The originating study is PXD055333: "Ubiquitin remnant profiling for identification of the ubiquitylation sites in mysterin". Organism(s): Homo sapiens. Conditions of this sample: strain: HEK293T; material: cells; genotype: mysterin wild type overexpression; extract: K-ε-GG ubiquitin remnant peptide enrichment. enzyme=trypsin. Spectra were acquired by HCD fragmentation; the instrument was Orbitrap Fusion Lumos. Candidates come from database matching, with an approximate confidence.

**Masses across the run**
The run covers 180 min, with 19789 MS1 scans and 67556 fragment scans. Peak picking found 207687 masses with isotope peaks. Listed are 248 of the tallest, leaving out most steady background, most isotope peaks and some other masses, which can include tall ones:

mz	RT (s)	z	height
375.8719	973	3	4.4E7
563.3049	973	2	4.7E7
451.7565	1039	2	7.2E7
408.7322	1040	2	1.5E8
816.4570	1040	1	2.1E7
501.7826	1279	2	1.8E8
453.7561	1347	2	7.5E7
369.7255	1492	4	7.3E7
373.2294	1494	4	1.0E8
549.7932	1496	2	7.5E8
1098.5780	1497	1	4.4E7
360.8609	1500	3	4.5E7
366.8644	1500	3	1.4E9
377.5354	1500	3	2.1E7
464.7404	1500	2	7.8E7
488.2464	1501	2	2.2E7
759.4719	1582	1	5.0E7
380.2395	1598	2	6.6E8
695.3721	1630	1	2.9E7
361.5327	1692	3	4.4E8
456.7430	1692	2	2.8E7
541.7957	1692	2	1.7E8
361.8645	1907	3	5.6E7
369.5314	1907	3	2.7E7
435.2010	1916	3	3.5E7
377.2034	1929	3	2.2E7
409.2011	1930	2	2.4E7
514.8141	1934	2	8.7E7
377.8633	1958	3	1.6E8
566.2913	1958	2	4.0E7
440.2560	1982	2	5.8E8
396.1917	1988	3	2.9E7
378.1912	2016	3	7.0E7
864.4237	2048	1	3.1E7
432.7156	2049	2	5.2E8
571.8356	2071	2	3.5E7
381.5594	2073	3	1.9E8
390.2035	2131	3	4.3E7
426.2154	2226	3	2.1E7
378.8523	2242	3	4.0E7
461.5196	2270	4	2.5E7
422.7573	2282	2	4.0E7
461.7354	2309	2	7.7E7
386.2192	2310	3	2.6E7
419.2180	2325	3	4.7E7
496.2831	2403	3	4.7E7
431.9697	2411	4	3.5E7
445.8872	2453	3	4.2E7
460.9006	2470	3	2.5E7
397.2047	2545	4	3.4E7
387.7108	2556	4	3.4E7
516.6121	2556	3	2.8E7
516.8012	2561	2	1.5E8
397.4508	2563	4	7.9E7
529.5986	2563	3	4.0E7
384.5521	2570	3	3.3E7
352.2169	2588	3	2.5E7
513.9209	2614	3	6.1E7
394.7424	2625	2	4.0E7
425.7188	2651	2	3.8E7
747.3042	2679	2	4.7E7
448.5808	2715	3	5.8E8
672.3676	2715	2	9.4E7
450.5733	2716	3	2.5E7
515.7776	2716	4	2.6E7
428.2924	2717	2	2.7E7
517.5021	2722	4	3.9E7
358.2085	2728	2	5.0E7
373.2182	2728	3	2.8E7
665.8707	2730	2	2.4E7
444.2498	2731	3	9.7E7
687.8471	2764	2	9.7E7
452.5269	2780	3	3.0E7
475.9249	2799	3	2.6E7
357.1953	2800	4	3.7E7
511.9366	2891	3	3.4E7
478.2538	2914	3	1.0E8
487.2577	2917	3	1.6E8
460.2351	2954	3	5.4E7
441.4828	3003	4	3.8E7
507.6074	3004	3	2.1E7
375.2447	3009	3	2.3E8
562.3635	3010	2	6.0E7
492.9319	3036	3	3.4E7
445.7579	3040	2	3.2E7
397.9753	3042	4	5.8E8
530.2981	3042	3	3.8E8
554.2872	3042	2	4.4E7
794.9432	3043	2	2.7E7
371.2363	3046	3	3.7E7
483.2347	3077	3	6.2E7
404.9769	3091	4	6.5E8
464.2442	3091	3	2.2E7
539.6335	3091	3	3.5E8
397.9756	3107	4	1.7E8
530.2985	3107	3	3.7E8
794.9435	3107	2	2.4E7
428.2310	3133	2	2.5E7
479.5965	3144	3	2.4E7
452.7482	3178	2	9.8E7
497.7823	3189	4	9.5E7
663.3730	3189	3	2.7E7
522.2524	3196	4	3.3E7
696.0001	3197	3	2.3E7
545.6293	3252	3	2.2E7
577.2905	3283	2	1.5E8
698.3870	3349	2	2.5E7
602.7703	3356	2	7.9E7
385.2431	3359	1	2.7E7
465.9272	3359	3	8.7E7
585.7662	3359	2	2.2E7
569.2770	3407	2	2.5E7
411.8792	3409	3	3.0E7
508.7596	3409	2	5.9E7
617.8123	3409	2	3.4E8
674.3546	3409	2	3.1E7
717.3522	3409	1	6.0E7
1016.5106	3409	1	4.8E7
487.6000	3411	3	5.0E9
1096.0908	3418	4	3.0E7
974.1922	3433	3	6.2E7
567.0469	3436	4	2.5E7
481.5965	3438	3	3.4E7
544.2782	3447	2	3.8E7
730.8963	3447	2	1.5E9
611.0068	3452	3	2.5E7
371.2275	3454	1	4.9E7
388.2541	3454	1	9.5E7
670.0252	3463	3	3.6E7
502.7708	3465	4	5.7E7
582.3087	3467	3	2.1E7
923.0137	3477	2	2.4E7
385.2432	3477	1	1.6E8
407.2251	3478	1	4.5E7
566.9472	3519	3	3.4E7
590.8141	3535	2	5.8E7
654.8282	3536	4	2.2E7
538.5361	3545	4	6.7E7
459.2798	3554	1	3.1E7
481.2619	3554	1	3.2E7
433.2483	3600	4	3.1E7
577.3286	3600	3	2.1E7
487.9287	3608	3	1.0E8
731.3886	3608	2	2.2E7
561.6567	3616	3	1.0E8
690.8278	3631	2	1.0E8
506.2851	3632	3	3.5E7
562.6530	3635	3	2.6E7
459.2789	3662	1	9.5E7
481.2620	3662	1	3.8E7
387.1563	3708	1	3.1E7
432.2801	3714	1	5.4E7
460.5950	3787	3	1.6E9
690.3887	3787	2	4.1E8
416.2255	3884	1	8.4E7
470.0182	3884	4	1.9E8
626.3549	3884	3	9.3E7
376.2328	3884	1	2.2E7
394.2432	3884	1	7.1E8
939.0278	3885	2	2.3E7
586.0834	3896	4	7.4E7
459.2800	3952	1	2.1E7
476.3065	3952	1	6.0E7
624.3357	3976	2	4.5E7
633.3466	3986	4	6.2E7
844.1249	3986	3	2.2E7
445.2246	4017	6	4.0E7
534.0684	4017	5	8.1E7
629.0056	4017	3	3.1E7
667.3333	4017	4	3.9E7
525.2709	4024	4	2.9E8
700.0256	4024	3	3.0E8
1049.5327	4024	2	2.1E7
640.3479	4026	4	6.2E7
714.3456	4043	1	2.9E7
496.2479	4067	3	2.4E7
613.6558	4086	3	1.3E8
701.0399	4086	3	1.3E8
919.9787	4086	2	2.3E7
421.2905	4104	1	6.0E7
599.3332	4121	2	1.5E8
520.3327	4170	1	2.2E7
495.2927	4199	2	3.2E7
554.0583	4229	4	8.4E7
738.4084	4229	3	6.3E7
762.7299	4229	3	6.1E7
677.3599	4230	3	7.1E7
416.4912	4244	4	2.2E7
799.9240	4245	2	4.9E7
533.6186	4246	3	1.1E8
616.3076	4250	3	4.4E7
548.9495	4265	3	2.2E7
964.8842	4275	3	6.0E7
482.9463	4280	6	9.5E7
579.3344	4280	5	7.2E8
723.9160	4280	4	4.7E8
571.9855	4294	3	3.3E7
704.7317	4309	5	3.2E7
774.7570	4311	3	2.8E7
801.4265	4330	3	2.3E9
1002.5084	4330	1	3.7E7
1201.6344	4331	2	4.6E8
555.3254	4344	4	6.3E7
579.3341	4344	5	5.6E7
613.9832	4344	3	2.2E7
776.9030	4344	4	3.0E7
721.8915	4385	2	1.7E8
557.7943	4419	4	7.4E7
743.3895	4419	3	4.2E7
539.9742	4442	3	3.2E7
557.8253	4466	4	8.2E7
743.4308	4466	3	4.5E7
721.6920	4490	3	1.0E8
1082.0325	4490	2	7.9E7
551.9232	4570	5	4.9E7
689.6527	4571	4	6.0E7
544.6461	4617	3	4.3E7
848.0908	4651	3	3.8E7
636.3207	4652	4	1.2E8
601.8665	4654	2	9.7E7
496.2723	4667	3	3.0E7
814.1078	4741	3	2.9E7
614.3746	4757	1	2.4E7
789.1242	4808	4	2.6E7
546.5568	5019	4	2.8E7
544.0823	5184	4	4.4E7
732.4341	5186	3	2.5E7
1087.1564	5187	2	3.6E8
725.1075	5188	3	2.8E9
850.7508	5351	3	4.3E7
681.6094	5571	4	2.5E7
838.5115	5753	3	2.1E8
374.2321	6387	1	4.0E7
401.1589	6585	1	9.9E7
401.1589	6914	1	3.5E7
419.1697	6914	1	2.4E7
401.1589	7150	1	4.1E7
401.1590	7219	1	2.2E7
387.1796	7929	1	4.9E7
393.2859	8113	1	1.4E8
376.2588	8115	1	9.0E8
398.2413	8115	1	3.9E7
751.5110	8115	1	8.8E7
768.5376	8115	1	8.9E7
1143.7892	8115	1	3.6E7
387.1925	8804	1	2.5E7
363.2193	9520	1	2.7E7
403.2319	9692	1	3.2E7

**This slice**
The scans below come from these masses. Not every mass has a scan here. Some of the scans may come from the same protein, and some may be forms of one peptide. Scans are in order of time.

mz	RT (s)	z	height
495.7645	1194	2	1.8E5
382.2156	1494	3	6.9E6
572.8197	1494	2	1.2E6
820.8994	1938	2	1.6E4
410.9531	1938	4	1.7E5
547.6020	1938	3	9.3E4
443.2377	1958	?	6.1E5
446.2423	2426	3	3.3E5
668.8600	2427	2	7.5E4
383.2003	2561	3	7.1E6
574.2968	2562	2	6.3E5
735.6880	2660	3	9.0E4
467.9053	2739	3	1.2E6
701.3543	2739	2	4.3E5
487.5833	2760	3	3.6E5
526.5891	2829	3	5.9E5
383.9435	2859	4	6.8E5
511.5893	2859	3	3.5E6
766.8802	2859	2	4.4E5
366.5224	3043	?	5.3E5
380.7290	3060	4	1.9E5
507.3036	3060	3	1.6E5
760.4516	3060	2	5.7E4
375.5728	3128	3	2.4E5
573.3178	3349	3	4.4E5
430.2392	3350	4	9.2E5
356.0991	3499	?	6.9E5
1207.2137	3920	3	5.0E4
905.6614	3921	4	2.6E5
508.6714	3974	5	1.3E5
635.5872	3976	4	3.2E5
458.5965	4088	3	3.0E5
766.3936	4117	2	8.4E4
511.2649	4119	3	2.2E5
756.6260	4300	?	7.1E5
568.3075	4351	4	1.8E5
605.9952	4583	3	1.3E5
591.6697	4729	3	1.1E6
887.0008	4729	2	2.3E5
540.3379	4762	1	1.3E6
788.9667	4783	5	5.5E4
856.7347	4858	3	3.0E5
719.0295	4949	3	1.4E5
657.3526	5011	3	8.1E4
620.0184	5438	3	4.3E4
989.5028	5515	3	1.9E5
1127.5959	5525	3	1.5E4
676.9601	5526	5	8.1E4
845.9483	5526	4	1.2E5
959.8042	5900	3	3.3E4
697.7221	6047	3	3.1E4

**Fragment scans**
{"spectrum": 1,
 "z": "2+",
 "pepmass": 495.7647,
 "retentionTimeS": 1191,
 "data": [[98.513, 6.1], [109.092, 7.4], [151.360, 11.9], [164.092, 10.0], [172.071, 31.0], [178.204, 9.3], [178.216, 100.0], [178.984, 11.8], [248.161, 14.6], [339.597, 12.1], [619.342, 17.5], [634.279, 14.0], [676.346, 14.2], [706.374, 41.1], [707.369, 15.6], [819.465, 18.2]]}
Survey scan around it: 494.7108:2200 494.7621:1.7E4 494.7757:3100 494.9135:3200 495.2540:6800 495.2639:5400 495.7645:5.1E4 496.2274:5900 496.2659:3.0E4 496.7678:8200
Best match: GNLSK[GG]ETK
Match probability: 0.98
Source protein: DNA mismatch repair protein Msh6 (MSH6, P52701)
Peaks accounted for: 172.07 [b2+] | 248.16 [y2+] | 619.34 [y4+] | 706.37 [y5+] | 819.47 [y6+]

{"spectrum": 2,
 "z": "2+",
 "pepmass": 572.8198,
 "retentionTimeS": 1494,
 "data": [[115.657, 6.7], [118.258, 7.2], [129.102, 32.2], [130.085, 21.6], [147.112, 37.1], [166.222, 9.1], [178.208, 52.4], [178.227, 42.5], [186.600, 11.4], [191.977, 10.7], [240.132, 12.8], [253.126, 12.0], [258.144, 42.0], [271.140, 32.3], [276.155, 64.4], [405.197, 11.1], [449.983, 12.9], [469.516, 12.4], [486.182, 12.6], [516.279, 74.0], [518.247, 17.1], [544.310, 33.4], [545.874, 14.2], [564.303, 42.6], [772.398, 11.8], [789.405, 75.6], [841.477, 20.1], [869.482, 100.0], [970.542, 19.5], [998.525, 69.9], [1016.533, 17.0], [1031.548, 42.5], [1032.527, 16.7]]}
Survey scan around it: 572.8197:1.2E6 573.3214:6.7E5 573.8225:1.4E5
Best match: IK[GG]ERVEEK
Match probability: 0.98
Source protein: Ubiquitin-like protein NEDD8 (NEDD8, Q15843)
Peaks accounted for: 129.10 [y1-H2O+] | 130.09 [y1-NH3+] | 147.11 [y1+] | 258.14 [y2-H2O+] | 276.16 [y2+] | 405.20 [y3+] | 516.28 [y7++] | 564.30 [precursor-NH3++] | 789.41 [y6+] | 869.48 [b6+] | 998.53 [b7+] | 1031.55 [y7+]

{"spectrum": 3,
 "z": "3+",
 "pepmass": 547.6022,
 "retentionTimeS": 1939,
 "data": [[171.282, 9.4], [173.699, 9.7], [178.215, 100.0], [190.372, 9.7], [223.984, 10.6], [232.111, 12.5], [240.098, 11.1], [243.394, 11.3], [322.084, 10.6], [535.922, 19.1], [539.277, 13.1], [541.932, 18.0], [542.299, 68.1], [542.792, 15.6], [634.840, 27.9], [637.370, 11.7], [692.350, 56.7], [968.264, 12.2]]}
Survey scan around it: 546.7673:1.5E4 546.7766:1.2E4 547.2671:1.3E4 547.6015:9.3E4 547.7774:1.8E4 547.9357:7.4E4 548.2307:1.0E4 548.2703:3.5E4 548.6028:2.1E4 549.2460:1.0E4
Best match: EQDGQGMK[GG]QRPPR
Match probability: 0.90
Source protein: Protein unc-93 homolog B1 (UNC93B1, Q9H1C4)
Peaks accounted for: 240.10 [b2-H2O+] | 541.93 [precursor-NH3+++] | 542.30 [y8++] | 634.84 [y10++] | 692.35 [y11++]

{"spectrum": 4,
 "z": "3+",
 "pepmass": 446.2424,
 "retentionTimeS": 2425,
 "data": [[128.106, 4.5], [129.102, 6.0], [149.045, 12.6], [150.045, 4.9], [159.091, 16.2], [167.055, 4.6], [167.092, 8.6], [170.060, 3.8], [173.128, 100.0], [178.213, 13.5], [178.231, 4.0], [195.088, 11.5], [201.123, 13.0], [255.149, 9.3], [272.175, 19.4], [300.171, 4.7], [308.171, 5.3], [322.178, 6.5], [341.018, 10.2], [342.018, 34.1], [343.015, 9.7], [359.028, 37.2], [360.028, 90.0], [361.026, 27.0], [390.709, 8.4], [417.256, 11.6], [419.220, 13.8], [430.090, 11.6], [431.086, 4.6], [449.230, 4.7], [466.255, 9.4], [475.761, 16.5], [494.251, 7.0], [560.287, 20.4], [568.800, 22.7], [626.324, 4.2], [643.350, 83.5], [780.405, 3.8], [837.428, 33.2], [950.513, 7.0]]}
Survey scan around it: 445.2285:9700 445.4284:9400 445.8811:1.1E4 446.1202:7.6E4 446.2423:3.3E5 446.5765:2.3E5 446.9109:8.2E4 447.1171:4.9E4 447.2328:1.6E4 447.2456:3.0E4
Best match: TVWLGHPEK[GG]R
Match probability: 0.99
Source protein: Probable phospholipid-transporting ATPase IIA (ATP9A, O75110)
Peaks accounted for: 159.09 [immonium W] | 167.09 [internal GH-CO] | 173.13 [a2+] | 195.09 [internal GH] | 201.12 [b2+] | 272.18 [internal WL-CO] | 300.17 [internal WL] | 308.17 [internal LGH] | 322.18 [y4++] | 390.71 [y5++] | 417.26 [y2+] | 419.22 [y6++] | 475.76 [y7++] | 494.25 [internal WLGH] | 560.29 [y8-NH3++] | 568.80 [y8++] | 626.32 [y4-NH3+] | 643.35 [y4+] | 780.41 [y5+] | 837.43 [y6+] | 950.51 [y7+]

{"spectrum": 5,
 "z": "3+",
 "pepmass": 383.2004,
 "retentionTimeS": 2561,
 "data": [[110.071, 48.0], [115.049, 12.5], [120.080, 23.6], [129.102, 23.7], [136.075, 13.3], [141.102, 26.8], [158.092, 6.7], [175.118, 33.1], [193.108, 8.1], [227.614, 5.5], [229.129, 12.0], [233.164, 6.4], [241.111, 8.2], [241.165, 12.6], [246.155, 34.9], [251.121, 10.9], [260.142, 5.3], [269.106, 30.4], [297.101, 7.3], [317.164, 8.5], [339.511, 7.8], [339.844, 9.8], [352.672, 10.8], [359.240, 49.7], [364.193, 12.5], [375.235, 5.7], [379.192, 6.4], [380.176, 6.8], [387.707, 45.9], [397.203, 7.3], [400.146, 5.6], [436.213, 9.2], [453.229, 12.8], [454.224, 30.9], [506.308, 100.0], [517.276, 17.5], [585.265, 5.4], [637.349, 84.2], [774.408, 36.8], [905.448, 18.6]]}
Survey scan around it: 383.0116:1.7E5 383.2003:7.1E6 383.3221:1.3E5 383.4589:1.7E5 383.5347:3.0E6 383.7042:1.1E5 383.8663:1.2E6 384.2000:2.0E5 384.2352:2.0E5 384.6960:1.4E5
Best match: K[GG]MHMFIAR
Match probability: 0.99
Source protein: Zinc finger ZZ-type and EF-hand domain-containing protein 1 (ZZEF1, O43149)
Peaks accounted for: 110.07 [immonium H] | 120.08 [immonium F] | 158.09 [y1-NH3+] | 175.12 [y1+] | 229.13 [y2-NH3+] | 241.11 [internal MH-CO] | 246.16 [y2+] | 269.11 [internal MH] | 359.24 [y3+] | 379.19 [y6-NH3++] | 387.71 [y6++] | 400.15 [internal MHM] | 453.23 [y7++] | 506.31 [y4+] | 637.35 [y5+] | 774.41 [y6+] | 905.45 [y7+]

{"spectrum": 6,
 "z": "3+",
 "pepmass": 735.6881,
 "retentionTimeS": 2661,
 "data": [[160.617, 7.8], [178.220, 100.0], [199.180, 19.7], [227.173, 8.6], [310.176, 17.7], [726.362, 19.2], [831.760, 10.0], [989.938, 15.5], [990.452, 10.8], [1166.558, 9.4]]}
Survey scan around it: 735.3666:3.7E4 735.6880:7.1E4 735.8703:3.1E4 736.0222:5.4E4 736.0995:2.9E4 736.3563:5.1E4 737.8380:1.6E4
Best match: LIYSGKQM[Oxidation]NDEK[GG]TAADYK
Match probability: 0.45
Competing matches: LIYSGK[GG]QM[Oxidation]NDEKTAADYK (confidence 0.15)
Source protein: Ubiquitin-like protein NEDD8 (NEDD8, Q15843), if the peptide is right
Peaks accounted for, assuming the first: 199.18 [a2+] | 227.17 [b2+] | 310.18 [y2+] | 989.94 [y16++] | 1166.56 [b10+]

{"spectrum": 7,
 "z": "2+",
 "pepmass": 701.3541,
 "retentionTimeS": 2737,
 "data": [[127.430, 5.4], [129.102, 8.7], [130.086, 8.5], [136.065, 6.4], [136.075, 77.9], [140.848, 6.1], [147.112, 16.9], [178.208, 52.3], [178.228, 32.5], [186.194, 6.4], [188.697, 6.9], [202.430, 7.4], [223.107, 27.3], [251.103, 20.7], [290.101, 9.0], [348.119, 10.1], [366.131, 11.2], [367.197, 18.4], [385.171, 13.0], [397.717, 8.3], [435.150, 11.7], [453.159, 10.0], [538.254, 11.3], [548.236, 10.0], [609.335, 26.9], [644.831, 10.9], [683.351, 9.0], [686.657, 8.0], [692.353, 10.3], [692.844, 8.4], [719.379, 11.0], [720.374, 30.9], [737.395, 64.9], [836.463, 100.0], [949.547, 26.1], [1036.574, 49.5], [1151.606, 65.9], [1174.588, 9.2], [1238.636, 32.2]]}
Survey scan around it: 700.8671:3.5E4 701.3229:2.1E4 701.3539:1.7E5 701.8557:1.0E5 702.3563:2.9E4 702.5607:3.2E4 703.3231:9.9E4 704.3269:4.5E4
Best match: YSDSLVQK[GG]GYK
Match probability: 0.99
Source protein: DNA mismatch repair protein Msh6 (MSH6, P52701)
Peaks accounted for: 129.10 [y1-H2O+] | 130.09 [y1-NH3+] | 136.08 [immonium Y] | 147.11 [y1+] | 223.11 [a2+] | 251.10 [b2+] | 348.12 [b3-H2O+] | 366.13 [b3+] | 367.20 [y3+] | 435.15 [b4-H2O+] | 453.16 [b4+] | 538.25 [b9-NH3++] | 548.24 [b5-H2O+] | 609.34 [y4+] | 692.35 [precursor-H2O++] | 692.84 [precursor-NH3++] | 720.37 [y5-NH3+] | 737.40 [y5+] | 836.46 [y6+] | 949.55 [y7+] | 1036.57 [y8+] | 1151.61 [y9+] | 1238.64 [y10+]

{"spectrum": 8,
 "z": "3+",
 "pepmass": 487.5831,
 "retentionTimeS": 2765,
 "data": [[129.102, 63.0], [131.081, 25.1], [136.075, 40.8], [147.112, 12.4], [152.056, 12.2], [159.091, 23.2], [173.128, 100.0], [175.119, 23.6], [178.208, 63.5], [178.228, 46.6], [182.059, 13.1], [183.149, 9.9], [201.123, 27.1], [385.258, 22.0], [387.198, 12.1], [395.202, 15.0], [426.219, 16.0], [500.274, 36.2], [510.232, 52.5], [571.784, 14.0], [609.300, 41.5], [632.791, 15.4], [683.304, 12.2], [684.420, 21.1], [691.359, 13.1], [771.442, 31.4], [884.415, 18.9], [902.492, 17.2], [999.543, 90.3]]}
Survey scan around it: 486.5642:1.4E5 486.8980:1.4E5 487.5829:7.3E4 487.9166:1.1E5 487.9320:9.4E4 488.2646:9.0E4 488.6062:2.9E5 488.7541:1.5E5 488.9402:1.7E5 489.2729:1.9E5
Best match: TVTC[Carbamidomethyl]PMSGK[GG]PLR
Match probability: 0.99
Source protein: Nitric oxide synthase-interacting protein (NOSIP, Q9Y314)
Peaks accounted for: 173.13 [a2+] | 175.12 [y1+] | 201.12 [b2+] | 385.26 [y3+] | 387.20 [y9+++] | 500.27 [y8++] | 571.78 [y9-NH3++] | 684.42 [y5+] | 771.44 [y6+] | 902.49 [y7+] | 999.54 [y8+]

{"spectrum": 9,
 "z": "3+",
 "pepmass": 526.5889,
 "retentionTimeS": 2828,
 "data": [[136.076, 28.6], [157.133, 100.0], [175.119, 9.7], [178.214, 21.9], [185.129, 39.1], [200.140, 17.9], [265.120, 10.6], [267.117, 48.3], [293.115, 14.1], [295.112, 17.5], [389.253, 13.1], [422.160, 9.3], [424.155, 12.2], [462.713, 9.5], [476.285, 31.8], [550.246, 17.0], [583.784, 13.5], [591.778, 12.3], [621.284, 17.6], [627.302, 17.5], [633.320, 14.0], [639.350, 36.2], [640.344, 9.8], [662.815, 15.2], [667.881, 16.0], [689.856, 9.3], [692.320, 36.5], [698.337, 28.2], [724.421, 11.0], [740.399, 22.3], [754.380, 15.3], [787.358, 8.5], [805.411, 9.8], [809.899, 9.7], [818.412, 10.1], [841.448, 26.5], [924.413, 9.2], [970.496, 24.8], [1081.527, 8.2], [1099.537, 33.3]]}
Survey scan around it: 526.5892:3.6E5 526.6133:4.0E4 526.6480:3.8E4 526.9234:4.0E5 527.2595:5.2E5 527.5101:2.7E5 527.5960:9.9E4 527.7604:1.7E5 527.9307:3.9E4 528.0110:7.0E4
Best match: AIMYEETTYSK[GG]K
Match probability: 0.65
Competing matches: AIMYEETTYSKK[GG] (confidence 0.30)
Source protein: DNA mismatch repair protein Msh6 (MSH6, P52701)
Peaks accounted for, assuming the first: 136.08 [immonium Y] | 157.13 [a2+] | 185.13 [b2+] | 265.12 [internal TY] | 267.12 [internal MY-CO] | 293.12 [internal YE] | 295.11 [internal MY] | 389.25 [y2+] | 422.16 [internal YEE] | 424.16 [internal MYE] | 476.29 [y3+] | 639.35 [y4+] | 740.40 [y5+] | 841.45 [y6+] | 970.50 [y7+] | 1081.53 [y8-H2O+] | 1099.54 [y8+]

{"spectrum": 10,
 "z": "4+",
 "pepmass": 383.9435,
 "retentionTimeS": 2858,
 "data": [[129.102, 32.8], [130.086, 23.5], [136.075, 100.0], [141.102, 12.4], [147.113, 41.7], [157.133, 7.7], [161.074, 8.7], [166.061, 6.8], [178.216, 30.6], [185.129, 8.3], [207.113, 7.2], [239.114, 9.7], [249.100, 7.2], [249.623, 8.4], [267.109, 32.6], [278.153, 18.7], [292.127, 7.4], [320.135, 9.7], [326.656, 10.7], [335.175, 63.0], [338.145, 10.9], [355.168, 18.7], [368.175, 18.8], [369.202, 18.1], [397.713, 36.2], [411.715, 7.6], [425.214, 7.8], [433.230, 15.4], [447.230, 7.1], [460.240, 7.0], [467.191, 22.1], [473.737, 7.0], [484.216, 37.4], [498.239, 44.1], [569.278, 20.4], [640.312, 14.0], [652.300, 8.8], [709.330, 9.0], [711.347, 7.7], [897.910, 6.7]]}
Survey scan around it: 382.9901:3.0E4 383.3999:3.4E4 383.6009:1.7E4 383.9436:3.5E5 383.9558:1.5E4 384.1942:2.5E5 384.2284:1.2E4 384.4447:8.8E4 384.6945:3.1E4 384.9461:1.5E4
Best match: HEAEK[GG]LAAAYGMK
Match probability: 0.99
Source protein: Ras-related protein Rab-39B (RAB39B, Q96DA2)
Peaks accounted for: 129.10 [y1-H2O+] | 130.09 [y1-NH3+] | 136.08 [immonium Y] | 147.11 [y1+] | 157.13 [internal LA-CO] | 185.13 [internal LA] | 239.11 [a2+] | 249.10 [b2-H2O+] | 249.62 [y4++] | 267.11 [b2+] | 278.15 [y2+] | 292.13 [internal AYG] | 320.14 [b3-H2O+] | 335.18 [y3+] | 338.15 [b3+] | 355.17 [b5++] | 411.72 [b6++] | 447.23 [b7++] | 467.19 [b4+] | 473.74 [b8-H2O++] | 498.24 [y4+] | 569.28 [y5+] | 640.31 [y6+] | 709.33 [b5+] | 711.35 [y7+]

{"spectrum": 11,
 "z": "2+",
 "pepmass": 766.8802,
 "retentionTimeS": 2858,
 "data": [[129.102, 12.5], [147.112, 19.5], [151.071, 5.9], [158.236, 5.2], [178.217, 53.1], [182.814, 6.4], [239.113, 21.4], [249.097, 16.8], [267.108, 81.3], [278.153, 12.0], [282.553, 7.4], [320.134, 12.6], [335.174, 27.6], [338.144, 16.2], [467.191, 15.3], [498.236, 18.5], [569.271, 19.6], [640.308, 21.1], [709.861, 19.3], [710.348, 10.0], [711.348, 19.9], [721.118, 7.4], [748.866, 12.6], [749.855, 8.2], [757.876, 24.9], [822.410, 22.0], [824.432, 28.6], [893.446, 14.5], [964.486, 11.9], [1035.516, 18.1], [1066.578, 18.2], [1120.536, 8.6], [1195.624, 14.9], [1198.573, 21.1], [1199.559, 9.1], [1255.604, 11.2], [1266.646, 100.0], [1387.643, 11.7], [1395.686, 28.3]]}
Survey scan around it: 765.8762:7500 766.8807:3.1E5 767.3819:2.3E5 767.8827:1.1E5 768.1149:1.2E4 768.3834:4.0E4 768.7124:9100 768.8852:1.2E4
The same neutral mass as scan 10, in a different charge state and at about the same time. The peaks in common include scan 10's b4+, y1+, y2+, y3+, y4+, y5+, y6+ and y7+.
Best match: HEAEK[GG]LAAAYGMK
Match probability: 0.99
Source protein: Ras-related protein Rab-39B (RAB39B, Q96DA2)
Peaks accounted for: 129.10 [y1-H2O+] | 147.11 [y1+] | 239.11 [a2+] | 249.10 [b2-H2O+] | 267.11 [b2+] | 278.15 [y2+] | 320.13 [b3-H2O+] | 335.17 [y3+] | 338.14 [b3+] | 467.19 [b4+] | 498.24 [y4+] | 569.27 [y5+] | 640.31 [y6+] | 711.35 [y7+] | 757.88 [precursor-H2O++] | 822.41 [b6+] | 824.43 [y8+] | 893.45 [b7+] | 964.49 [b8+] | 1035.52 [b9+] | 1066.58 [y9+] | 1195.62 [y10+] | 1198.57 [b10+] | 1255.60 [b11+] | 1266.65 [y11+] | 1395.69 [y12+]

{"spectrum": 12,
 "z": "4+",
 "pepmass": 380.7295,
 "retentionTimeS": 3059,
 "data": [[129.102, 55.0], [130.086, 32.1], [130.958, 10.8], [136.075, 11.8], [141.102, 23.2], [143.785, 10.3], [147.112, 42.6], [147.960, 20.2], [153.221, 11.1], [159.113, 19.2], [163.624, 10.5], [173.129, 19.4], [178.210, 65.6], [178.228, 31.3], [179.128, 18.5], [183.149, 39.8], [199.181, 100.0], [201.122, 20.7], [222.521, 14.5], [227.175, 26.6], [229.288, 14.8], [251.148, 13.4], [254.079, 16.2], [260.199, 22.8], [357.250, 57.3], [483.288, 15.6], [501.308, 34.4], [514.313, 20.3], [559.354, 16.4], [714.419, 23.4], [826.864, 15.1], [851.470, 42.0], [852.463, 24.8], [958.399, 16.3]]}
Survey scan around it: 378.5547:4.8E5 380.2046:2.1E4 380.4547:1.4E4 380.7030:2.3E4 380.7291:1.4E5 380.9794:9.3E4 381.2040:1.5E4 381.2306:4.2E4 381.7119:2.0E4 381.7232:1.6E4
Best match: LLSK[GG]IHNVGSPLK
Match probability: 0.99
Source protein: DNA mismatch repair protein Msh6 (MSH6, P52701)
Peaks accounted for: 129.10 [y1-H2O+] | 130.09 [y1-NH3+] | 147.11 [y1+] | 173.13 [internal LS-CO] | 179.13 [y3++] | 199.18 [a2+] | 201.12 [internal LS] | 227.18 [b2+] | 260.20 [y2+] | 357.25 [y3+] | 483.29 [y5-H2O+] | 501.31 [y5+] | 714.42 [y7+] | 851.47 [y8+]

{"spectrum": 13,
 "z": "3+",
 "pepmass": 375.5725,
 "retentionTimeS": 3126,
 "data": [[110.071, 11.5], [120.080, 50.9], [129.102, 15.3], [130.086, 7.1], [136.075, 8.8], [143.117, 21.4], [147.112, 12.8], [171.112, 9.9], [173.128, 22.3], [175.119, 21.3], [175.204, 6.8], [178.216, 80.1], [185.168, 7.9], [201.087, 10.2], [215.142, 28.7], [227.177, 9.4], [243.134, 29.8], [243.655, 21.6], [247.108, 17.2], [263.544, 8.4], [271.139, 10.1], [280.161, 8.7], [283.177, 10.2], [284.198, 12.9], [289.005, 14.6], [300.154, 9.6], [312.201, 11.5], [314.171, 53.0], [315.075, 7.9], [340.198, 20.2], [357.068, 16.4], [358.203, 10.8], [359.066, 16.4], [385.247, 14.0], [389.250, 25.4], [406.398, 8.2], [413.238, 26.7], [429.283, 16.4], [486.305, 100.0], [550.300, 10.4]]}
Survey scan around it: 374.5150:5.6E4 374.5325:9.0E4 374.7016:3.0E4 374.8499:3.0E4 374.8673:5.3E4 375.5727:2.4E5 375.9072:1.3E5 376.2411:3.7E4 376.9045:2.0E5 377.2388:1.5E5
Best match: no reliable match

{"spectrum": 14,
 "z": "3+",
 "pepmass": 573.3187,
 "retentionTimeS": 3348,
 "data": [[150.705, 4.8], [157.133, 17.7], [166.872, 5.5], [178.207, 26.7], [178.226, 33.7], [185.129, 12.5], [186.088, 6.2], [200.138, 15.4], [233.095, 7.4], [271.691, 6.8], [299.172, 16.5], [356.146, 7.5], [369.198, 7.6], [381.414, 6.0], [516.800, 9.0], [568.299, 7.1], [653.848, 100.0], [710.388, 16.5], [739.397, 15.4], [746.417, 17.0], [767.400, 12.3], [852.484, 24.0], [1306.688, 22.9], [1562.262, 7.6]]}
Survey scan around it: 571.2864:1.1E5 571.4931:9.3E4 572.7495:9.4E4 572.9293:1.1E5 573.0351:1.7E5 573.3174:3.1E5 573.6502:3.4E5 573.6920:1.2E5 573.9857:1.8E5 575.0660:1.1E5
Best match: LANLPEEVIQK[GG]GHR
Match probability: 0.99
Source protein: DNA mismatch repair protein Msh6 (MSH6, P52701)
Peaks accounted for: 157.13 [a2+] | 185.13 [b2+] | 186.09 [internal AN] | 299.17 [b3+] | 356.15 [internal PEE] | 369.20 [y3+] | 568.30 [internal PEEVI] | 653.85 [y10++] | 710.39 [y11++] | 739.40 [y5+] | 767.40 [b7+] | 852.48 [y6+] | 1306.69 [y10+]

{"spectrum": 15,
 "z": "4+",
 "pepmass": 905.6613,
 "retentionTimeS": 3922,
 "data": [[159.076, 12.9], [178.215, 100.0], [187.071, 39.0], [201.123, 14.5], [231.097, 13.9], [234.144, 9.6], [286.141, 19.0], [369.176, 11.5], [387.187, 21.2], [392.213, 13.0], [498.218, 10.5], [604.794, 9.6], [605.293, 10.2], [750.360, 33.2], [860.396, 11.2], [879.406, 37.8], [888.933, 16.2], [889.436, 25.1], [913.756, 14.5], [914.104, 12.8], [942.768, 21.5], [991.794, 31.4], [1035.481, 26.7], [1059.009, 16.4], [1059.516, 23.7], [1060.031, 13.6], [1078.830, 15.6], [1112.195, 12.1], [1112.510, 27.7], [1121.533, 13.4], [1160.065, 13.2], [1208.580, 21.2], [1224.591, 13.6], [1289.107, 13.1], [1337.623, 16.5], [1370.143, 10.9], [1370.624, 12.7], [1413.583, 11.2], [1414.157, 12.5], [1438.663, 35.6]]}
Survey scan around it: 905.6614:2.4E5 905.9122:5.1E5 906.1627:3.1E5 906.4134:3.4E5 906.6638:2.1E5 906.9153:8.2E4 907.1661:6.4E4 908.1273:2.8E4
Best match: GEVTEMFSYEESNPKDPAAVTESK[GG]EGTEASASK
Match probability: 0.99
Source protein: Signal peptide peptidase (HM13, Q8TCT9)
Peaks accounted for: 159.08 [a2+] | 187.07 [b2+] | 201.12 [internal VT] | 231.10 [internal TE] | 234.14 [y2+] | 286.14 [b3+] | 369.18 [b4-H2O+] | 387.19 [b4+] | 392.21 [y4+] | 498.22 [b5-H2O+] | 604.79 [y11++] | 605.29 [y11++ iso1] | 750.36 [y8+] | 879.41 [y9+] | 888.93 [y17++] | 889.44 [y17++ iso1] | 913.76 [y25+++] | 942.77 [y26+++] | 991.79 [y27+++] | 1035.48 [y28+++] | 1059.01 [y20++] | 1059.52 [y20++ iso1] | 1121.53 [y10+] | 1208.58 [y11+] | 1337.62 [y12+] | 1370.14 [y25++] | 1438.66 [y13+]

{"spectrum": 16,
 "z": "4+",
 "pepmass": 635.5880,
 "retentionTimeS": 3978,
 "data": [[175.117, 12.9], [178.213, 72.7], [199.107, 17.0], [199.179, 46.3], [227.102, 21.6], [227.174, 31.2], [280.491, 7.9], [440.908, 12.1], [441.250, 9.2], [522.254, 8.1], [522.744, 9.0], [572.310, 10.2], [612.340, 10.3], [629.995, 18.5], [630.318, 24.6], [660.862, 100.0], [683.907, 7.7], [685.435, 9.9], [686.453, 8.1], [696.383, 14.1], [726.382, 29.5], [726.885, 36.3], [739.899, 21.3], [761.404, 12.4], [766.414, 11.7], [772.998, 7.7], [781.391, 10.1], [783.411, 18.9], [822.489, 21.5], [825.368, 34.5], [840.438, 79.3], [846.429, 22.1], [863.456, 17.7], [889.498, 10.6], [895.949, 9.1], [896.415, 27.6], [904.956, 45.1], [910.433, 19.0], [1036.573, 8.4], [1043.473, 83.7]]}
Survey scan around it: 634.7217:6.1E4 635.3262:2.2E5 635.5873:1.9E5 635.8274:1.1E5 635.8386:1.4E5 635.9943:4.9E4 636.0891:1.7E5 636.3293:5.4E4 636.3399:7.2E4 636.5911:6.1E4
Best match: KALEEAGFK[GG]MPC[Carbamidomethyl]QLHQVIVAR
Match probability: 0.65
Competing matches: K[GG]ALEEAGFKMPC[Carbamidomethyl]QLHQVIVAR (confidence 0.25)
Source protein: Calpain-2 catalytic subunit (CAPN2, P17655)
Peaks accounted for, assuming the first: 175.12 [y1+] | 440.91 [y11+++] | 612.34 [y10++] | 660.86 [y11++] | 685.44 [y6+] | 726.38 [y12++] | 726.89 [y12++ iso1] | 822.49 [y7+] | 846.43 [b8+]

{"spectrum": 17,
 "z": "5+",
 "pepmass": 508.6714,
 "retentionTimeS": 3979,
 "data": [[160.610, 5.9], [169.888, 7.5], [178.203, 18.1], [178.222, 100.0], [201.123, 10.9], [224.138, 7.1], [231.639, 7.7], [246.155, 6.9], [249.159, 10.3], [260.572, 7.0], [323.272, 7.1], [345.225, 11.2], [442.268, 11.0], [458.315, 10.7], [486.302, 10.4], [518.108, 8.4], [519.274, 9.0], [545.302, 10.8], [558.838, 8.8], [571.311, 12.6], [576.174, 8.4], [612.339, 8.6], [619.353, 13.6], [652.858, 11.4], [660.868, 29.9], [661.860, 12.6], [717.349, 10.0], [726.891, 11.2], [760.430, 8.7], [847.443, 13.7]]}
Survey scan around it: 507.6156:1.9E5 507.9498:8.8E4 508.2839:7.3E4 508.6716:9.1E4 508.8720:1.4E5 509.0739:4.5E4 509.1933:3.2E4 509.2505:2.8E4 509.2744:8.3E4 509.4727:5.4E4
Best match: KALEEAGFK[GG]MPC[Carbamidomethyl]QLHQVIVAR
Match probability: 0.90
Source protein: Calpain-2 catalytic subunit (CAPN2, P17655)
Peaks accounted for: 246.16 [y2+] | 345.23 [y3+] | 442.27 [b4+] | 458.32 [y4+] | 571.31 [b5+] | 612.34 [y10++] | 660.87 [y11++] | 847.44 [y13++]

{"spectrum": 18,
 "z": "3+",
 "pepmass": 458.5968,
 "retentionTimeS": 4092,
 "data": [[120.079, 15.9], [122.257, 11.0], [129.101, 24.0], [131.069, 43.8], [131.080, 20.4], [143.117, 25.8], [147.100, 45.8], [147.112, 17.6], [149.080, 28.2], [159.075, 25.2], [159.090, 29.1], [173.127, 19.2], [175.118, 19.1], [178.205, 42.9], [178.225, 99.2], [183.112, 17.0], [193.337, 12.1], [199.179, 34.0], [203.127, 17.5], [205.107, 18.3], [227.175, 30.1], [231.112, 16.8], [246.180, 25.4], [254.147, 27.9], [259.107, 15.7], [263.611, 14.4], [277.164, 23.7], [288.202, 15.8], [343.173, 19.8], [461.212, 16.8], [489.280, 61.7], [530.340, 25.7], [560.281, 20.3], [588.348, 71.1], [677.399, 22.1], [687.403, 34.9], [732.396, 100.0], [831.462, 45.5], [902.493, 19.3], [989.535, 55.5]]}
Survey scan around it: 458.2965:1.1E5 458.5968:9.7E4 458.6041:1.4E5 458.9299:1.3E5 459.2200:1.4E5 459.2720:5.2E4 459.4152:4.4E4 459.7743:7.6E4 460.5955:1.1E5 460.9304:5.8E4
Best match: ASLISAVSDK[GG]LR
Match probability: 0.99
Source protein: Tumor susceptibility gene 101 protein (TSG101, Q99816)
Peaks accounted for: 131.08 [a2+] | 159.08 [b2+] | 175.12 [y1+] | 254.15 [b3-H2O+] | 288.20 [y2+] | 530.34 [y3+] | 732.40 [y5+] | 831.46 [y6+] | 902.49 [y7+] | 989.54 [y8+]

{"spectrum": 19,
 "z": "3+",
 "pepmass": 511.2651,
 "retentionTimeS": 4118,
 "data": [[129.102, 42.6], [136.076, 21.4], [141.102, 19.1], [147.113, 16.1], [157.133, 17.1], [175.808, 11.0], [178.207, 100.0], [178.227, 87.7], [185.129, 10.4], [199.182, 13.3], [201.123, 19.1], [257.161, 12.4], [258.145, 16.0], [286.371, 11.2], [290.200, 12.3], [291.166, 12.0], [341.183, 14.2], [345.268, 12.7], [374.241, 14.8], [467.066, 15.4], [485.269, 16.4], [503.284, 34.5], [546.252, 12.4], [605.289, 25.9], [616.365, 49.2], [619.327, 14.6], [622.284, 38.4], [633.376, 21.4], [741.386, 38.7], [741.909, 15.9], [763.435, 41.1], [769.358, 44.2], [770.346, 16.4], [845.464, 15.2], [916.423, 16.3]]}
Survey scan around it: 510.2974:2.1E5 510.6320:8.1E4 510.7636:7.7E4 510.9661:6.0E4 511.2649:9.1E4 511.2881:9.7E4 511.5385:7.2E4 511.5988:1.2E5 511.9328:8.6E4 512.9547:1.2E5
Best match: K[GG]TDYFFLEVQK
Match probability: 0.99
Source protein: Zinc finger ZZ-type and EF-hand domain-containing protein 1 (ZZEF1, O43149)
Peaks accounted for: 129.10 [y1-H2O+] | 136.08 [immonium Y] | 147.11 [y1+] | 257.16 [y2-H2O+] | 258.15 [y2-NH3+] | 374.24 [y3+] | 485.27 [y4-H2O+] | 503.28 [y4+] | 616.37 [y5+] | 622.28 [b4+] | 763.44 [y6+] | 769.36 [b5+] | 916.42 [b6+]

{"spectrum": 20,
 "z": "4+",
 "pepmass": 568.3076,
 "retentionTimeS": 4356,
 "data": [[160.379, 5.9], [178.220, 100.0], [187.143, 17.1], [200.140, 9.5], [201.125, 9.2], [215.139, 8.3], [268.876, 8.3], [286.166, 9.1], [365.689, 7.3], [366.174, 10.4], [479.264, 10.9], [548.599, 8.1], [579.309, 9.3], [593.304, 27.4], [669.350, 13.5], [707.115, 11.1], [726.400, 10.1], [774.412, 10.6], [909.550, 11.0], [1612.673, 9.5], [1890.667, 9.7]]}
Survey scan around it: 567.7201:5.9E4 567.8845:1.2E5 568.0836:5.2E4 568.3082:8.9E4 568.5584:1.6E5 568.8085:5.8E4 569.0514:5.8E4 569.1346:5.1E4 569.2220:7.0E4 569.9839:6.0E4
Best match: HEVININLK[GG]NKPEWFFK
Match probability: 0.60
Competing matches: HEVININLKNKPEWFFK[GG] (confidence 0.15); HEVININLKNK[GG]PEWFFK (confidence 0.10)
Source protein: Glutathione S-transferase omega-1 (GSTO1, P78417)
Peaks accounted for, assuming the first: 366.17 [b3+] | 479.26 [b4+] | 593.30 [b5+] | 669.35 [y9++] | 774.41 [y11-NH3++]

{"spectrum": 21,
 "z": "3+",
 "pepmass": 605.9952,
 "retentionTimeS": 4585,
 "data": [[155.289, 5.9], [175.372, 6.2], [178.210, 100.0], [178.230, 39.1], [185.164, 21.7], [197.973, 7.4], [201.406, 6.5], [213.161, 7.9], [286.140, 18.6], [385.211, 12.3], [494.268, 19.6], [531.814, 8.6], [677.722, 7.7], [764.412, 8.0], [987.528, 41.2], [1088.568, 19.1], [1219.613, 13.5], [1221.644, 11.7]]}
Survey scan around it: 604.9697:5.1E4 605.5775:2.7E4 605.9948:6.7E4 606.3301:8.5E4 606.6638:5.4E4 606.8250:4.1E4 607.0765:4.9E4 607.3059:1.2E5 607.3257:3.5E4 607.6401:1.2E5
Best match: VIDLGVMTPC[Carbamidomethyl]DK[GG]ILK
Match probability: 0.80
Competing matches: VIDLGVMTPC[Carbamidomethyl]DKILK[GG] (confidence 0.10)
Source protein: Methionine synthase (MTR, Q99707)
Peaks accounted for, assuming the first: 185.16 [a2+] | 213.16 [b2+] | 286.14 [internal DLG] | 494.27 [y7++] | 987.53 [y7+] | 1088.57 [y8+] | 1219.61 [y9+]

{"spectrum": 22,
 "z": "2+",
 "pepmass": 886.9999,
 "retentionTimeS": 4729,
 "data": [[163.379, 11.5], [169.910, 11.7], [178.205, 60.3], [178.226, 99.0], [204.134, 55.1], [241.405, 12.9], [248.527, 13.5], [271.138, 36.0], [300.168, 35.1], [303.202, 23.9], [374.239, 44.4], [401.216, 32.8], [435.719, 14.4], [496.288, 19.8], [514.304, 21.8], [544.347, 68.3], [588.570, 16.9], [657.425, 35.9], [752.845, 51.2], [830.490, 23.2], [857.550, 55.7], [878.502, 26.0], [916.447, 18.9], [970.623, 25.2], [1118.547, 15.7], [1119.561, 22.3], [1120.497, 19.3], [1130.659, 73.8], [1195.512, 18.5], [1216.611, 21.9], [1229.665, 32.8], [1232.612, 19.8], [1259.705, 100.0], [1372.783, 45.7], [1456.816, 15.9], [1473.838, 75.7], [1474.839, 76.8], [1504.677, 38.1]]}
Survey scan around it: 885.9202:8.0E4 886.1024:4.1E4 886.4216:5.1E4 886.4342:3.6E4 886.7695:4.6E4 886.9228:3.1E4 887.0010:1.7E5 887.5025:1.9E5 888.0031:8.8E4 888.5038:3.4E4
Best match: GK[GG]TIEC[Carbamidomethyl]ISLIGLAVGK
Match probability: 0.99
Source protein: Importin-5 (IPO5, O00410)
Peaks accounted for: 204.13 [y2+] | 300.17 [b2+] | 303.20 [y3+] | 374.24 [y4+] | 401.22 [b3+] | 496.29 [b4-H2O+] | 514.30 [b4+] | 544.35 [y6+] | 657.43 [y7+] | 857.55 [y9+] | 878.50 [precursor-NH3++] | 916.45 [b7+] | 970.62 [y10+] | 1130.66 [y11+] | 1229.67 [b10+] | 1259.71 [y12+] | 1372.78 [y13+] | 1456.82 [y14-NH3+] | 1473.84 [y14+] | 1474.84 [y14+ iso1]

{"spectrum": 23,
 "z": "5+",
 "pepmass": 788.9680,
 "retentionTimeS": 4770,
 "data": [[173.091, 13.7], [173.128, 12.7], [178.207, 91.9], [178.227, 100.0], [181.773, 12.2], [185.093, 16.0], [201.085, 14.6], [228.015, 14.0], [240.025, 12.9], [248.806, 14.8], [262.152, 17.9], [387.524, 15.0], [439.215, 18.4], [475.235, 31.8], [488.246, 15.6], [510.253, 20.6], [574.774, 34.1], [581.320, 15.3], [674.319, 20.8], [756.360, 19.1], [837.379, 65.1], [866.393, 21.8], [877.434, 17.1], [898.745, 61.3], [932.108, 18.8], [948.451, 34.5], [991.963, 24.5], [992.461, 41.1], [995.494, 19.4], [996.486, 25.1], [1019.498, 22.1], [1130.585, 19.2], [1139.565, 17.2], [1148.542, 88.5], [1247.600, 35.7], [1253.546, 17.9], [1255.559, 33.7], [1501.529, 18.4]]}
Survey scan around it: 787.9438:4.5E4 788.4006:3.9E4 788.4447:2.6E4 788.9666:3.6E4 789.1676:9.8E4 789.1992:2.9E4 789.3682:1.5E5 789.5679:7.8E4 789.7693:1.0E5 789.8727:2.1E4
Best match: RPFFEEAAAEVPSPDSEVSSYSSK[GG]YAPHSWPESR
Match probability: 0.90
Source protein: Melanoma-associated antigen E1 (MAGEE1, Q9HCI5)
Peaks accounted for: 185.09 [internal PS] | 262.15 [y2+] | 439.22 [b7++] | 488.25 [y4+] | 510.25 [b9++] | 574.77 [b10++] | 674.32 [y5+] | 756.36 [b14-NH3++] | 837.38 [y21+++] | 866.39 [y22+++] | 877.43 [b7+] | 898.75 [y23+++] | 948.45 [b8+] | 991.96 [y16++] | 992.46 [y16++ iso1] | 1019.50 [b9+] | 1148.54 [b10+] | 1247.60 [b11+] | 1255.56 [y21++]

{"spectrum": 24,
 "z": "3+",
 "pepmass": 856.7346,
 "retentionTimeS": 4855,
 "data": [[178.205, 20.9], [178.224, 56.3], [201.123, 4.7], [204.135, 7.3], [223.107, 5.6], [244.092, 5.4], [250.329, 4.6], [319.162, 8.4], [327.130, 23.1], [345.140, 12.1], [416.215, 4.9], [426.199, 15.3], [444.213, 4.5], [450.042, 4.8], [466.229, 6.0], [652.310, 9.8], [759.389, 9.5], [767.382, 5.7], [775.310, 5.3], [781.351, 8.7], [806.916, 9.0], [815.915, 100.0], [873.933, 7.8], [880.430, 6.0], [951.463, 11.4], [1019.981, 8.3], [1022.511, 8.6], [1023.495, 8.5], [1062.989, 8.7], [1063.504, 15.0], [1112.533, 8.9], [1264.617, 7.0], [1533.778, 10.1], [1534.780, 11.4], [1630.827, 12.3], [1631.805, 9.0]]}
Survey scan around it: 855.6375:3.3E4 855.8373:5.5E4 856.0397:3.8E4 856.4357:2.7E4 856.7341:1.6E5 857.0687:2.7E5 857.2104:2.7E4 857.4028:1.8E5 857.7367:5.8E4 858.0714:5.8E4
Best match: GDATVSYEDPPTAK[GG]AAVEWFDGK
Match probability: 0.99
Source protein: RNA-binding protein EWS (EWSR1, Q01844)
Peaks accounted for: 201.12 [internal TV] | 204.14 [y2+] | 244.09 [b3+] | 319.16 [y3+] | 327.13 [b4-H2O+] | 345.14 [b4+] | 416.22 [a5+] | 426.20 [b5-H2O+] | 444.21 [b5+] | 466.23 [y4+] | 652.31 [y5+] | 767.38 [y13++] | 781.35 [y6+] | 806.92 [y14-H2O++] | 815.92 [y14++] | 880.43 [y7+] | 951.46 [y8+] | 1022.51 [y9+] | 1062.99 [y18++] | 1112.53 [y19++] | 1264.62 [y10+] | 1533.78 [y13+] | 1534.78 [y13+ iso1] | 1630.83 [y14+]

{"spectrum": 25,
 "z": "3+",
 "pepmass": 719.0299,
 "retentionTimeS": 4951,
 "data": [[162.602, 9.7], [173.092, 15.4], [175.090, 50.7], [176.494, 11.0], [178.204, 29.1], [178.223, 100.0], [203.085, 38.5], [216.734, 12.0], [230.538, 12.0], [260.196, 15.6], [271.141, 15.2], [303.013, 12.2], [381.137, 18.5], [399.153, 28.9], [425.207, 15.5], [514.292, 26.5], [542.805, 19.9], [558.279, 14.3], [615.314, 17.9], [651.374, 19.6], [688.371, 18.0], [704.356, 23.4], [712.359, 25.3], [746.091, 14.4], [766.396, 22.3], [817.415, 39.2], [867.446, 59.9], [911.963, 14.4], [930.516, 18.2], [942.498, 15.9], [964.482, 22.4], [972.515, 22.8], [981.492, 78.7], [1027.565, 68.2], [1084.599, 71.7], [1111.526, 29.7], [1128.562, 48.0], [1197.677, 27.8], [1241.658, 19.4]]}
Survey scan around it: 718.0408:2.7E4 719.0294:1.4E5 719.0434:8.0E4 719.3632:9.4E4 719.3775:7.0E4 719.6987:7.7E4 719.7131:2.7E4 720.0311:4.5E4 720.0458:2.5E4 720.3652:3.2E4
Best match: AMLK[GG]DSGPLFNTDYDILK
Match probability: 0.90
Source protein: DNA polymerase delta subunit 3 (POLD3, Q15054)
Peaks accounted for: 175.09 [a2+] | 203.09 [b2+] | 260.20 [y2+] | 271.14 [b4-NH3++] | 651.37 [y5+] | 766.40 [y6+] | 867.45 [y7+] | 911.96 [y15-NH3++] | 981.49 [y8+] | 1111.53 [y9-NH3+] | 1128.56 [y9+] | 1241.66 [y10+]

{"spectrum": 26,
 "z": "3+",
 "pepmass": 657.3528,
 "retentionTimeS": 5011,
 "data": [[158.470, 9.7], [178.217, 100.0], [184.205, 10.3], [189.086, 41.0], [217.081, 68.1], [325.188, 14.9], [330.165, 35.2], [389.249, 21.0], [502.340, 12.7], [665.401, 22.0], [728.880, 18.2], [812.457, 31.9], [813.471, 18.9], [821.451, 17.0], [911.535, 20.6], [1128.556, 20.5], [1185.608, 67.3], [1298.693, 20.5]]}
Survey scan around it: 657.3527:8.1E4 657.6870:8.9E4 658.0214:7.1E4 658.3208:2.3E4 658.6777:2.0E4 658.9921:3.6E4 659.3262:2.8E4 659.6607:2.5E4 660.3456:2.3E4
Best match: SELALSALGGC[Carbamidomethyl]VFYLK[GG]K
Match probability: 0.98
Source protein: DNA mismatch repair protein Msh6 (MSH6, P52701)
Peaks accounted for: 189.09 [a2+] | 217.08 [b2+] | 330.17 [b3+] | 389.25 [y2+] | 502.34 [y3+] | 665.40 [y4+] | 728.88 [y12++] | 812.46 [y5+] | 911.54 [y6+] | 1185.61 [y9+] | 1298.69 [y10+]

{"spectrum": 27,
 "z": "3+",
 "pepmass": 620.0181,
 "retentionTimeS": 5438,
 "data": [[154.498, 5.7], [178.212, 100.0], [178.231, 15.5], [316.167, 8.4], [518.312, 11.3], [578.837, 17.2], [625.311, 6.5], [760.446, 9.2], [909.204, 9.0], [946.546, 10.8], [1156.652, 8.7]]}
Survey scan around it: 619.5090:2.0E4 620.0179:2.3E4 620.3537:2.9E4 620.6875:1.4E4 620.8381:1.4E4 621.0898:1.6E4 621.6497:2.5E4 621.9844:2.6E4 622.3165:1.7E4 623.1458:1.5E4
Best match: MALVLSSPLWK[GG]PVFR
Match probability: 0.90
Source protein: Zinc finger ZZ-type and EF-hand domain-containing protein 1 (ZZEF1, O43149)
Peaks accounted for: 316.17 [b3+] | 518.31 [y4+] | 578.84 [y8++] | 760.45 [y5+] | 1156.65 [y8+]

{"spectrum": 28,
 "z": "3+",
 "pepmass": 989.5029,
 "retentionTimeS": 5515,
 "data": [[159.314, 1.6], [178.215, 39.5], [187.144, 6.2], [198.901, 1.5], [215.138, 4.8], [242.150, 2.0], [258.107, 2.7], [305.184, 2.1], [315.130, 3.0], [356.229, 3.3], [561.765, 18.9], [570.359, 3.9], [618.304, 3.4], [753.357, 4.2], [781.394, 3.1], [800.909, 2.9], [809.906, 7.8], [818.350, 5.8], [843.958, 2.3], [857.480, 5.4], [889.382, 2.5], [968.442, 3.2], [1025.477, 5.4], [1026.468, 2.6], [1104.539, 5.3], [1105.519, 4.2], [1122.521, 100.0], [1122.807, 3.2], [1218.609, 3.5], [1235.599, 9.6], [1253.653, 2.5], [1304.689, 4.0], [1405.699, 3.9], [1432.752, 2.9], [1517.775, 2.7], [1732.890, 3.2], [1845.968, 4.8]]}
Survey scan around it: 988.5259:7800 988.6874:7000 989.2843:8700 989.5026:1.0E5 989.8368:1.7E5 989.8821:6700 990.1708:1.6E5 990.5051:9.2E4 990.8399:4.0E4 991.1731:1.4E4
Best match: TILK[GG]SSLSC[Carbamidomethyl]SLQEGLIPGSQFWDASK
Match probability: 0.90
Source protein: DNA mismatch repair protein Msh6 (MSH6, P52701)
Peaks accounted for: 187.14 [a2+] | 215.14 [b2+] | 242.15 [internal LQ] | 258.11 [internal QE] | 305.18 [y3+] | 315.13 [internal QEG] | 356.23 [internal LK[GG]] | 561.77 [y10++] | 570.36 [b4+] | 618.30 [y11++] | 753.36 [y6+] | 781.39 [b13++] | 800.91 [b14-H2O++] | 809.91 [b14++] | 968.44 [y8+] | 1025.48 [y9+] | 1122.52 [y10+] | 1235.60 [y11+] | 1304.69 [b11+] | 1405.70 [y13+] | 1432.75 [b12+]

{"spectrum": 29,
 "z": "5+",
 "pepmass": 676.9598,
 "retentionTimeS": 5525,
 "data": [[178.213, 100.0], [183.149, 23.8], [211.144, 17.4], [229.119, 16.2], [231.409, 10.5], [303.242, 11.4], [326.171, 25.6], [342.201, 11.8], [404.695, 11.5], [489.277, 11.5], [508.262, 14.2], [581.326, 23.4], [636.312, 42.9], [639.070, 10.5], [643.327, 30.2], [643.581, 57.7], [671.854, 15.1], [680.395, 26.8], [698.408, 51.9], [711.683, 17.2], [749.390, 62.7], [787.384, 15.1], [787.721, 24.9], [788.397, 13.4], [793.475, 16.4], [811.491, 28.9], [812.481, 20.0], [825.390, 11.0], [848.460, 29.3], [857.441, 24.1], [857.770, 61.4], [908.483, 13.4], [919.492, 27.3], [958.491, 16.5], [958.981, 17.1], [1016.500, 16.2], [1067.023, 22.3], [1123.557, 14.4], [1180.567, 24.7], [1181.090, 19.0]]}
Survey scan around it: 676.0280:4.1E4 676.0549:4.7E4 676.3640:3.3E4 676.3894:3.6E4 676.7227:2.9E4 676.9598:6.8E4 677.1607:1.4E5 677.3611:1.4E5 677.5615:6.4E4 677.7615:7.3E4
Best match: EKDILVLPLDLTDTGSHEAATK[GG]AVLQEFGR
Match probability: 0.90
Source protein: Dehydrogenase/reductase SDR family member 7 (DHRS7, Q9Y394)
Peaks accounted for: 326.17 [internal PLD] | 342.20 [internal DIL] | 581.33 [y9++] | 636.31 [y5+] | 680.40 [b6-H2O+] | 698.41 [b6+] | 749.39 [y6+] | 787.38 [y21+++] | 787.72 [y21+++ iso1] | 793.48 [b7-H2O+] | 811.49 [b7+] | 848.46 [y7+] | 857.44 [y23+++] | 857.77 [y23+++ iso1] | 919.49 [y8+] | 958.49 [y17++] | 1180.57 [y21++]

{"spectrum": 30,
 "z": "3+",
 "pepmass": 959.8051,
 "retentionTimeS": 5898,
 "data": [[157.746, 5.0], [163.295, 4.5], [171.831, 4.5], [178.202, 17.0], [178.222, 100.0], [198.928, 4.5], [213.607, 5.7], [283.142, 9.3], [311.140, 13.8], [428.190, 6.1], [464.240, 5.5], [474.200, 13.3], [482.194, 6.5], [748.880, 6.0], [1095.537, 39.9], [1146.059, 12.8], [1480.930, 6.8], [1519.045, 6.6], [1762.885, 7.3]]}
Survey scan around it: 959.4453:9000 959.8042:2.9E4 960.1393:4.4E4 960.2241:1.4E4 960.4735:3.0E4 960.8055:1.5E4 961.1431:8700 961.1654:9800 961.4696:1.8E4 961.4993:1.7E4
Best match: YFYITPGIC[Carbamidomethyl]PSLSTMKAIVEC[Carbamidomethyl]AGGK[GG]
Match probability: 0.40
Competing matches: YFYITPGIC[Carbamidomethyl]PSLSTMK[GG]AIVEC[Carbamidomethyl]AGGK (confidence 0.20)
Source protein: PAX-interacting protein 1 (PAXIP1, Q6ZW49), if the peptide is right
Peaks accounted for, assuming the first: 283.14 [a2+] | 311.14 [b2+] | 474.20 [b3+] | 1095.54 [y20++] | 1146.06 [y21++] | 1762.89 [y16+]

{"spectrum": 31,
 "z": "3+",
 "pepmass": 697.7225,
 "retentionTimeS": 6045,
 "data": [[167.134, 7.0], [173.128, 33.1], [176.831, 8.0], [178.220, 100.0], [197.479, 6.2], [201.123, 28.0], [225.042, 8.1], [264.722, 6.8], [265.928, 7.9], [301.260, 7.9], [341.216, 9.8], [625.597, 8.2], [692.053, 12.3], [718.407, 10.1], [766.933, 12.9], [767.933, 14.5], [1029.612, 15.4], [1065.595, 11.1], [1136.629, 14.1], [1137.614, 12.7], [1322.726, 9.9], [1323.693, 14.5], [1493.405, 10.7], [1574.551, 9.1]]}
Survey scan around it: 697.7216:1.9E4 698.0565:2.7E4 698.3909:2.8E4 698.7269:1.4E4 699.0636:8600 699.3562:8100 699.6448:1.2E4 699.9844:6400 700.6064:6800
Best match: SLVTASPLWASFLESLK[GG]K
Match probability: 0.80
Competing matches: SLVTASPLWASFLESLKK[GG] (confidence 0.05)
Source protein: Protein ecdysoneless homolog (ECD, O95905)
Peaks accounted for, assuming the first: 173.13 [a2+] | 201.12 [b2+] | 692.05 [precursor-NH3+++] | 718.41 [y5+] | 766.93 [y12++] | 1065.60 [y8+] | 1136.63 [y9+] | 1322.73 [y10+]

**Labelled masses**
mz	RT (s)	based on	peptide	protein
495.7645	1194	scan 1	GNLSK[GG]ETK	MSH6
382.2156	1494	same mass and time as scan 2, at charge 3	IK[GG]ERVEEK	NEDD8
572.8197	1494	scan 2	IK[GG]ERVEEK	NEDD8
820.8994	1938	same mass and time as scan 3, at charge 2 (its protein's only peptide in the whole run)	EQDGQGMK[GG]QRPPR	UNC93B1 (rests on one peptide)
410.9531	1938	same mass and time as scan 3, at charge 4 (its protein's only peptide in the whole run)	EQDGQGMK[GG]QRPPR	UNC93B1 (rests on one peptide)
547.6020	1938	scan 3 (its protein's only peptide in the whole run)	EQDGQGMK[GG]QRPPR	UNC93B1 (rests on one peptide)
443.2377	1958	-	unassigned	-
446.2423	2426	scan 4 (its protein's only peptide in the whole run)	TVWLGHPEK[GG]R	ATP9A (rests on one peptide)
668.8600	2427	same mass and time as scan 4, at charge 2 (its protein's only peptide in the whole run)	TVWLGHPEK[GG]R	ATP9A (rests on one peptide)
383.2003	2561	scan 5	K[GG]MHMFIAR	ZZEF1
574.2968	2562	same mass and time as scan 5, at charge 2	K[GG]MHMFIAR	ZZEF1
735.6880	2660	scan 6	LIYSGKQM[Oxidation]NDEK[GG]TAADYK (only a guess)	NEDD8, if the peptide is right
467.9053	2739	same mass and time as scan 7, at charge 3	YSDSLVQK[GG]GYK	MSH6
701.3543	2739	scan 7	YSDSLVQK[GG]GYK	MSH6
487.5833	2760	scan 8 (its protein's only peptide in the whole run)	TVTC[Carbamidomethyl]PMSGK[GG]PLR	NOSIP (rests on one peptide)
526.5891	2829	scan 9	AIMYEETTYSK[GG]K (site uncertain)	MSH6
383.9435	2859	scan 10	HEAEK[GG]LAAAYGMK	RAB39B
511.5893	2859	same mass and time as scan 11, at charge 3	HEAEK[GG]LAAAYGMK	RAB39B
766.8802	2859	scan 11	HEAEK[GG]LAAAYGMK	RAB39B
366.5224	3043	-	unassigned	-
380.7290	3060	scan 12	LLSK[GG]IHNVGSPLK	MSH6
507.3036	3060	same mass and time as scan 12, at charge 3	LLSK[GG]IHNVGSPLK	MSH6
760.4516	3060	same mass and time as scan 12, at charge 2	LLSK[GG]IHNVGSPLK	MSH6
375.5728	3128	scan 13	unassigned	-
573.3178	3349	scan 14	LANLPEEVIQK[GG]GHR	MSH6
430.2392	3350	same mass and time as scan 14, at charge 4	LANLPEEVIQK[GG]GHR	MSH6
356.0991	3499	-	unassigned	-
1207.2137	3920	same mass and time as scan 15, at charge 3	GEVTEMFSYEESNPKDPAAVTESK[GG]EGTEASASK	HM13
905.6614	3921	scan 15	GEVTEMFSYEESNPKDPAAVTESK[GG]EGTEASASK	HM13
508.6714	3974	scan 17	KALEEAGFK[GG]MPC[Carbamidomethyl]QLHQVIVAR	CAPN2
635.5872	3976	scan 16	KALEEAGFK[GG]MPC[Carbamidomethyl]QLHQVIVAR (site uncertain)	CAPN2
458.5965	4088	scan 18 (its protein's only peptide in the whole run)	ASLISAVSDK[GG]LR	TSG101 (rests on one peptide)
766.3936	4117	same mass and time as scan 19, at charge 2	K[GG]TDYFFLEVQK	ZZEF1
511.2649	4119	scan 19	K[GG]TDYFFLEVQK	ZZEF1
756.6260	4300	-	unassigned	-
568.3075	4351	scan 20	HEVININLK[GG]NKPEWFFK (site uncertain)	GSTO1
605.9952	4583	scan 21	VIDLGVMTPC[Carbamidomethyl]DK[GG]ILK (site uncertain)	MTR
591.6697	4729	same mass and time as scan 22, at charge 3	GK[GG]TIEC[Carbamidomethyl]ISLIGLAVGK	IPO5
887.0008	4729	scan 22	GK[GG]TIEC[Carbamidomethyl]ISLIGLAVGK	IPO5
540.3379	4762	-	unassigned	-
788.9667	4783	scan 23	RPFFEEAAAEVPSPDSEVSSYSSK[GG]YAPHSWPESR	MAGEE1
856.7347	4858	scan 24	GDATVSYEDPPTAK[GG]AAVEWFDGK	EWSR1
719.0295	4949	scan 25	AMLK[GG]DSGPLFNTDYDILK	POLD3
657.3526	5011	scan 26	SELALSALGGC[Carbamidomethyl]VFYLK[GG]K	MSH6
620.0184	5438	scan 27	MALVLSSPLWK[GG]PVFR	ZZEF1
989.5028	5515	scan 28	TILK[GG]SSLSC[Carbamidomethyl]SLQEGLIPGSQFWDASK	MSH6
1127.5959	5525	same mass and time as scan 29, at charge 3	EKDILVLPLDLTDTGSHEAATK[GG]AVLQEFGR	DHRS7
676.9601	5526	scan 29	EKDILVLPLDLTDTGSHEAATK[GG]AVLQEFGR	DHRS7
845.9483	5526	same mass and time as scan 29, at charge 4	EKDILVLPLDLTDTGSHEAATK[GG]AVLQEFGR	DHRS7
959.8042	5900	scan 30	YFYITPGIC[Carbamidomethyl]PSLSTMKAIVEC[Carbamidomethyl]AGGK[GG] (only a guess)	PAXIP1, if the peptide is right
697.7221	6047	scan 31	SLVTASPLWASFLESLK[GG]K (site uncertain)	ECD

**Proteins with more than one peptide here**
- Scans 1, 7, 9, 12, 14, 26 and 28: 7 peptides of DNA mismatch repair protein Msh6 (MSH6, P52701). These scans cover residues 469-479, 599-632, 677-693, 821-833, 842-853 and 1305-1318 of its 1360 residues.
- Scans 5, 19 and 27: 3 peptides of Zinc finger ZZ-type and EF-hand domain-containing protein 1 (ZZEF1, O43149). These scans cover residues 1241-1255, 1765-1772 and 2491-2501 of its 2961 residues.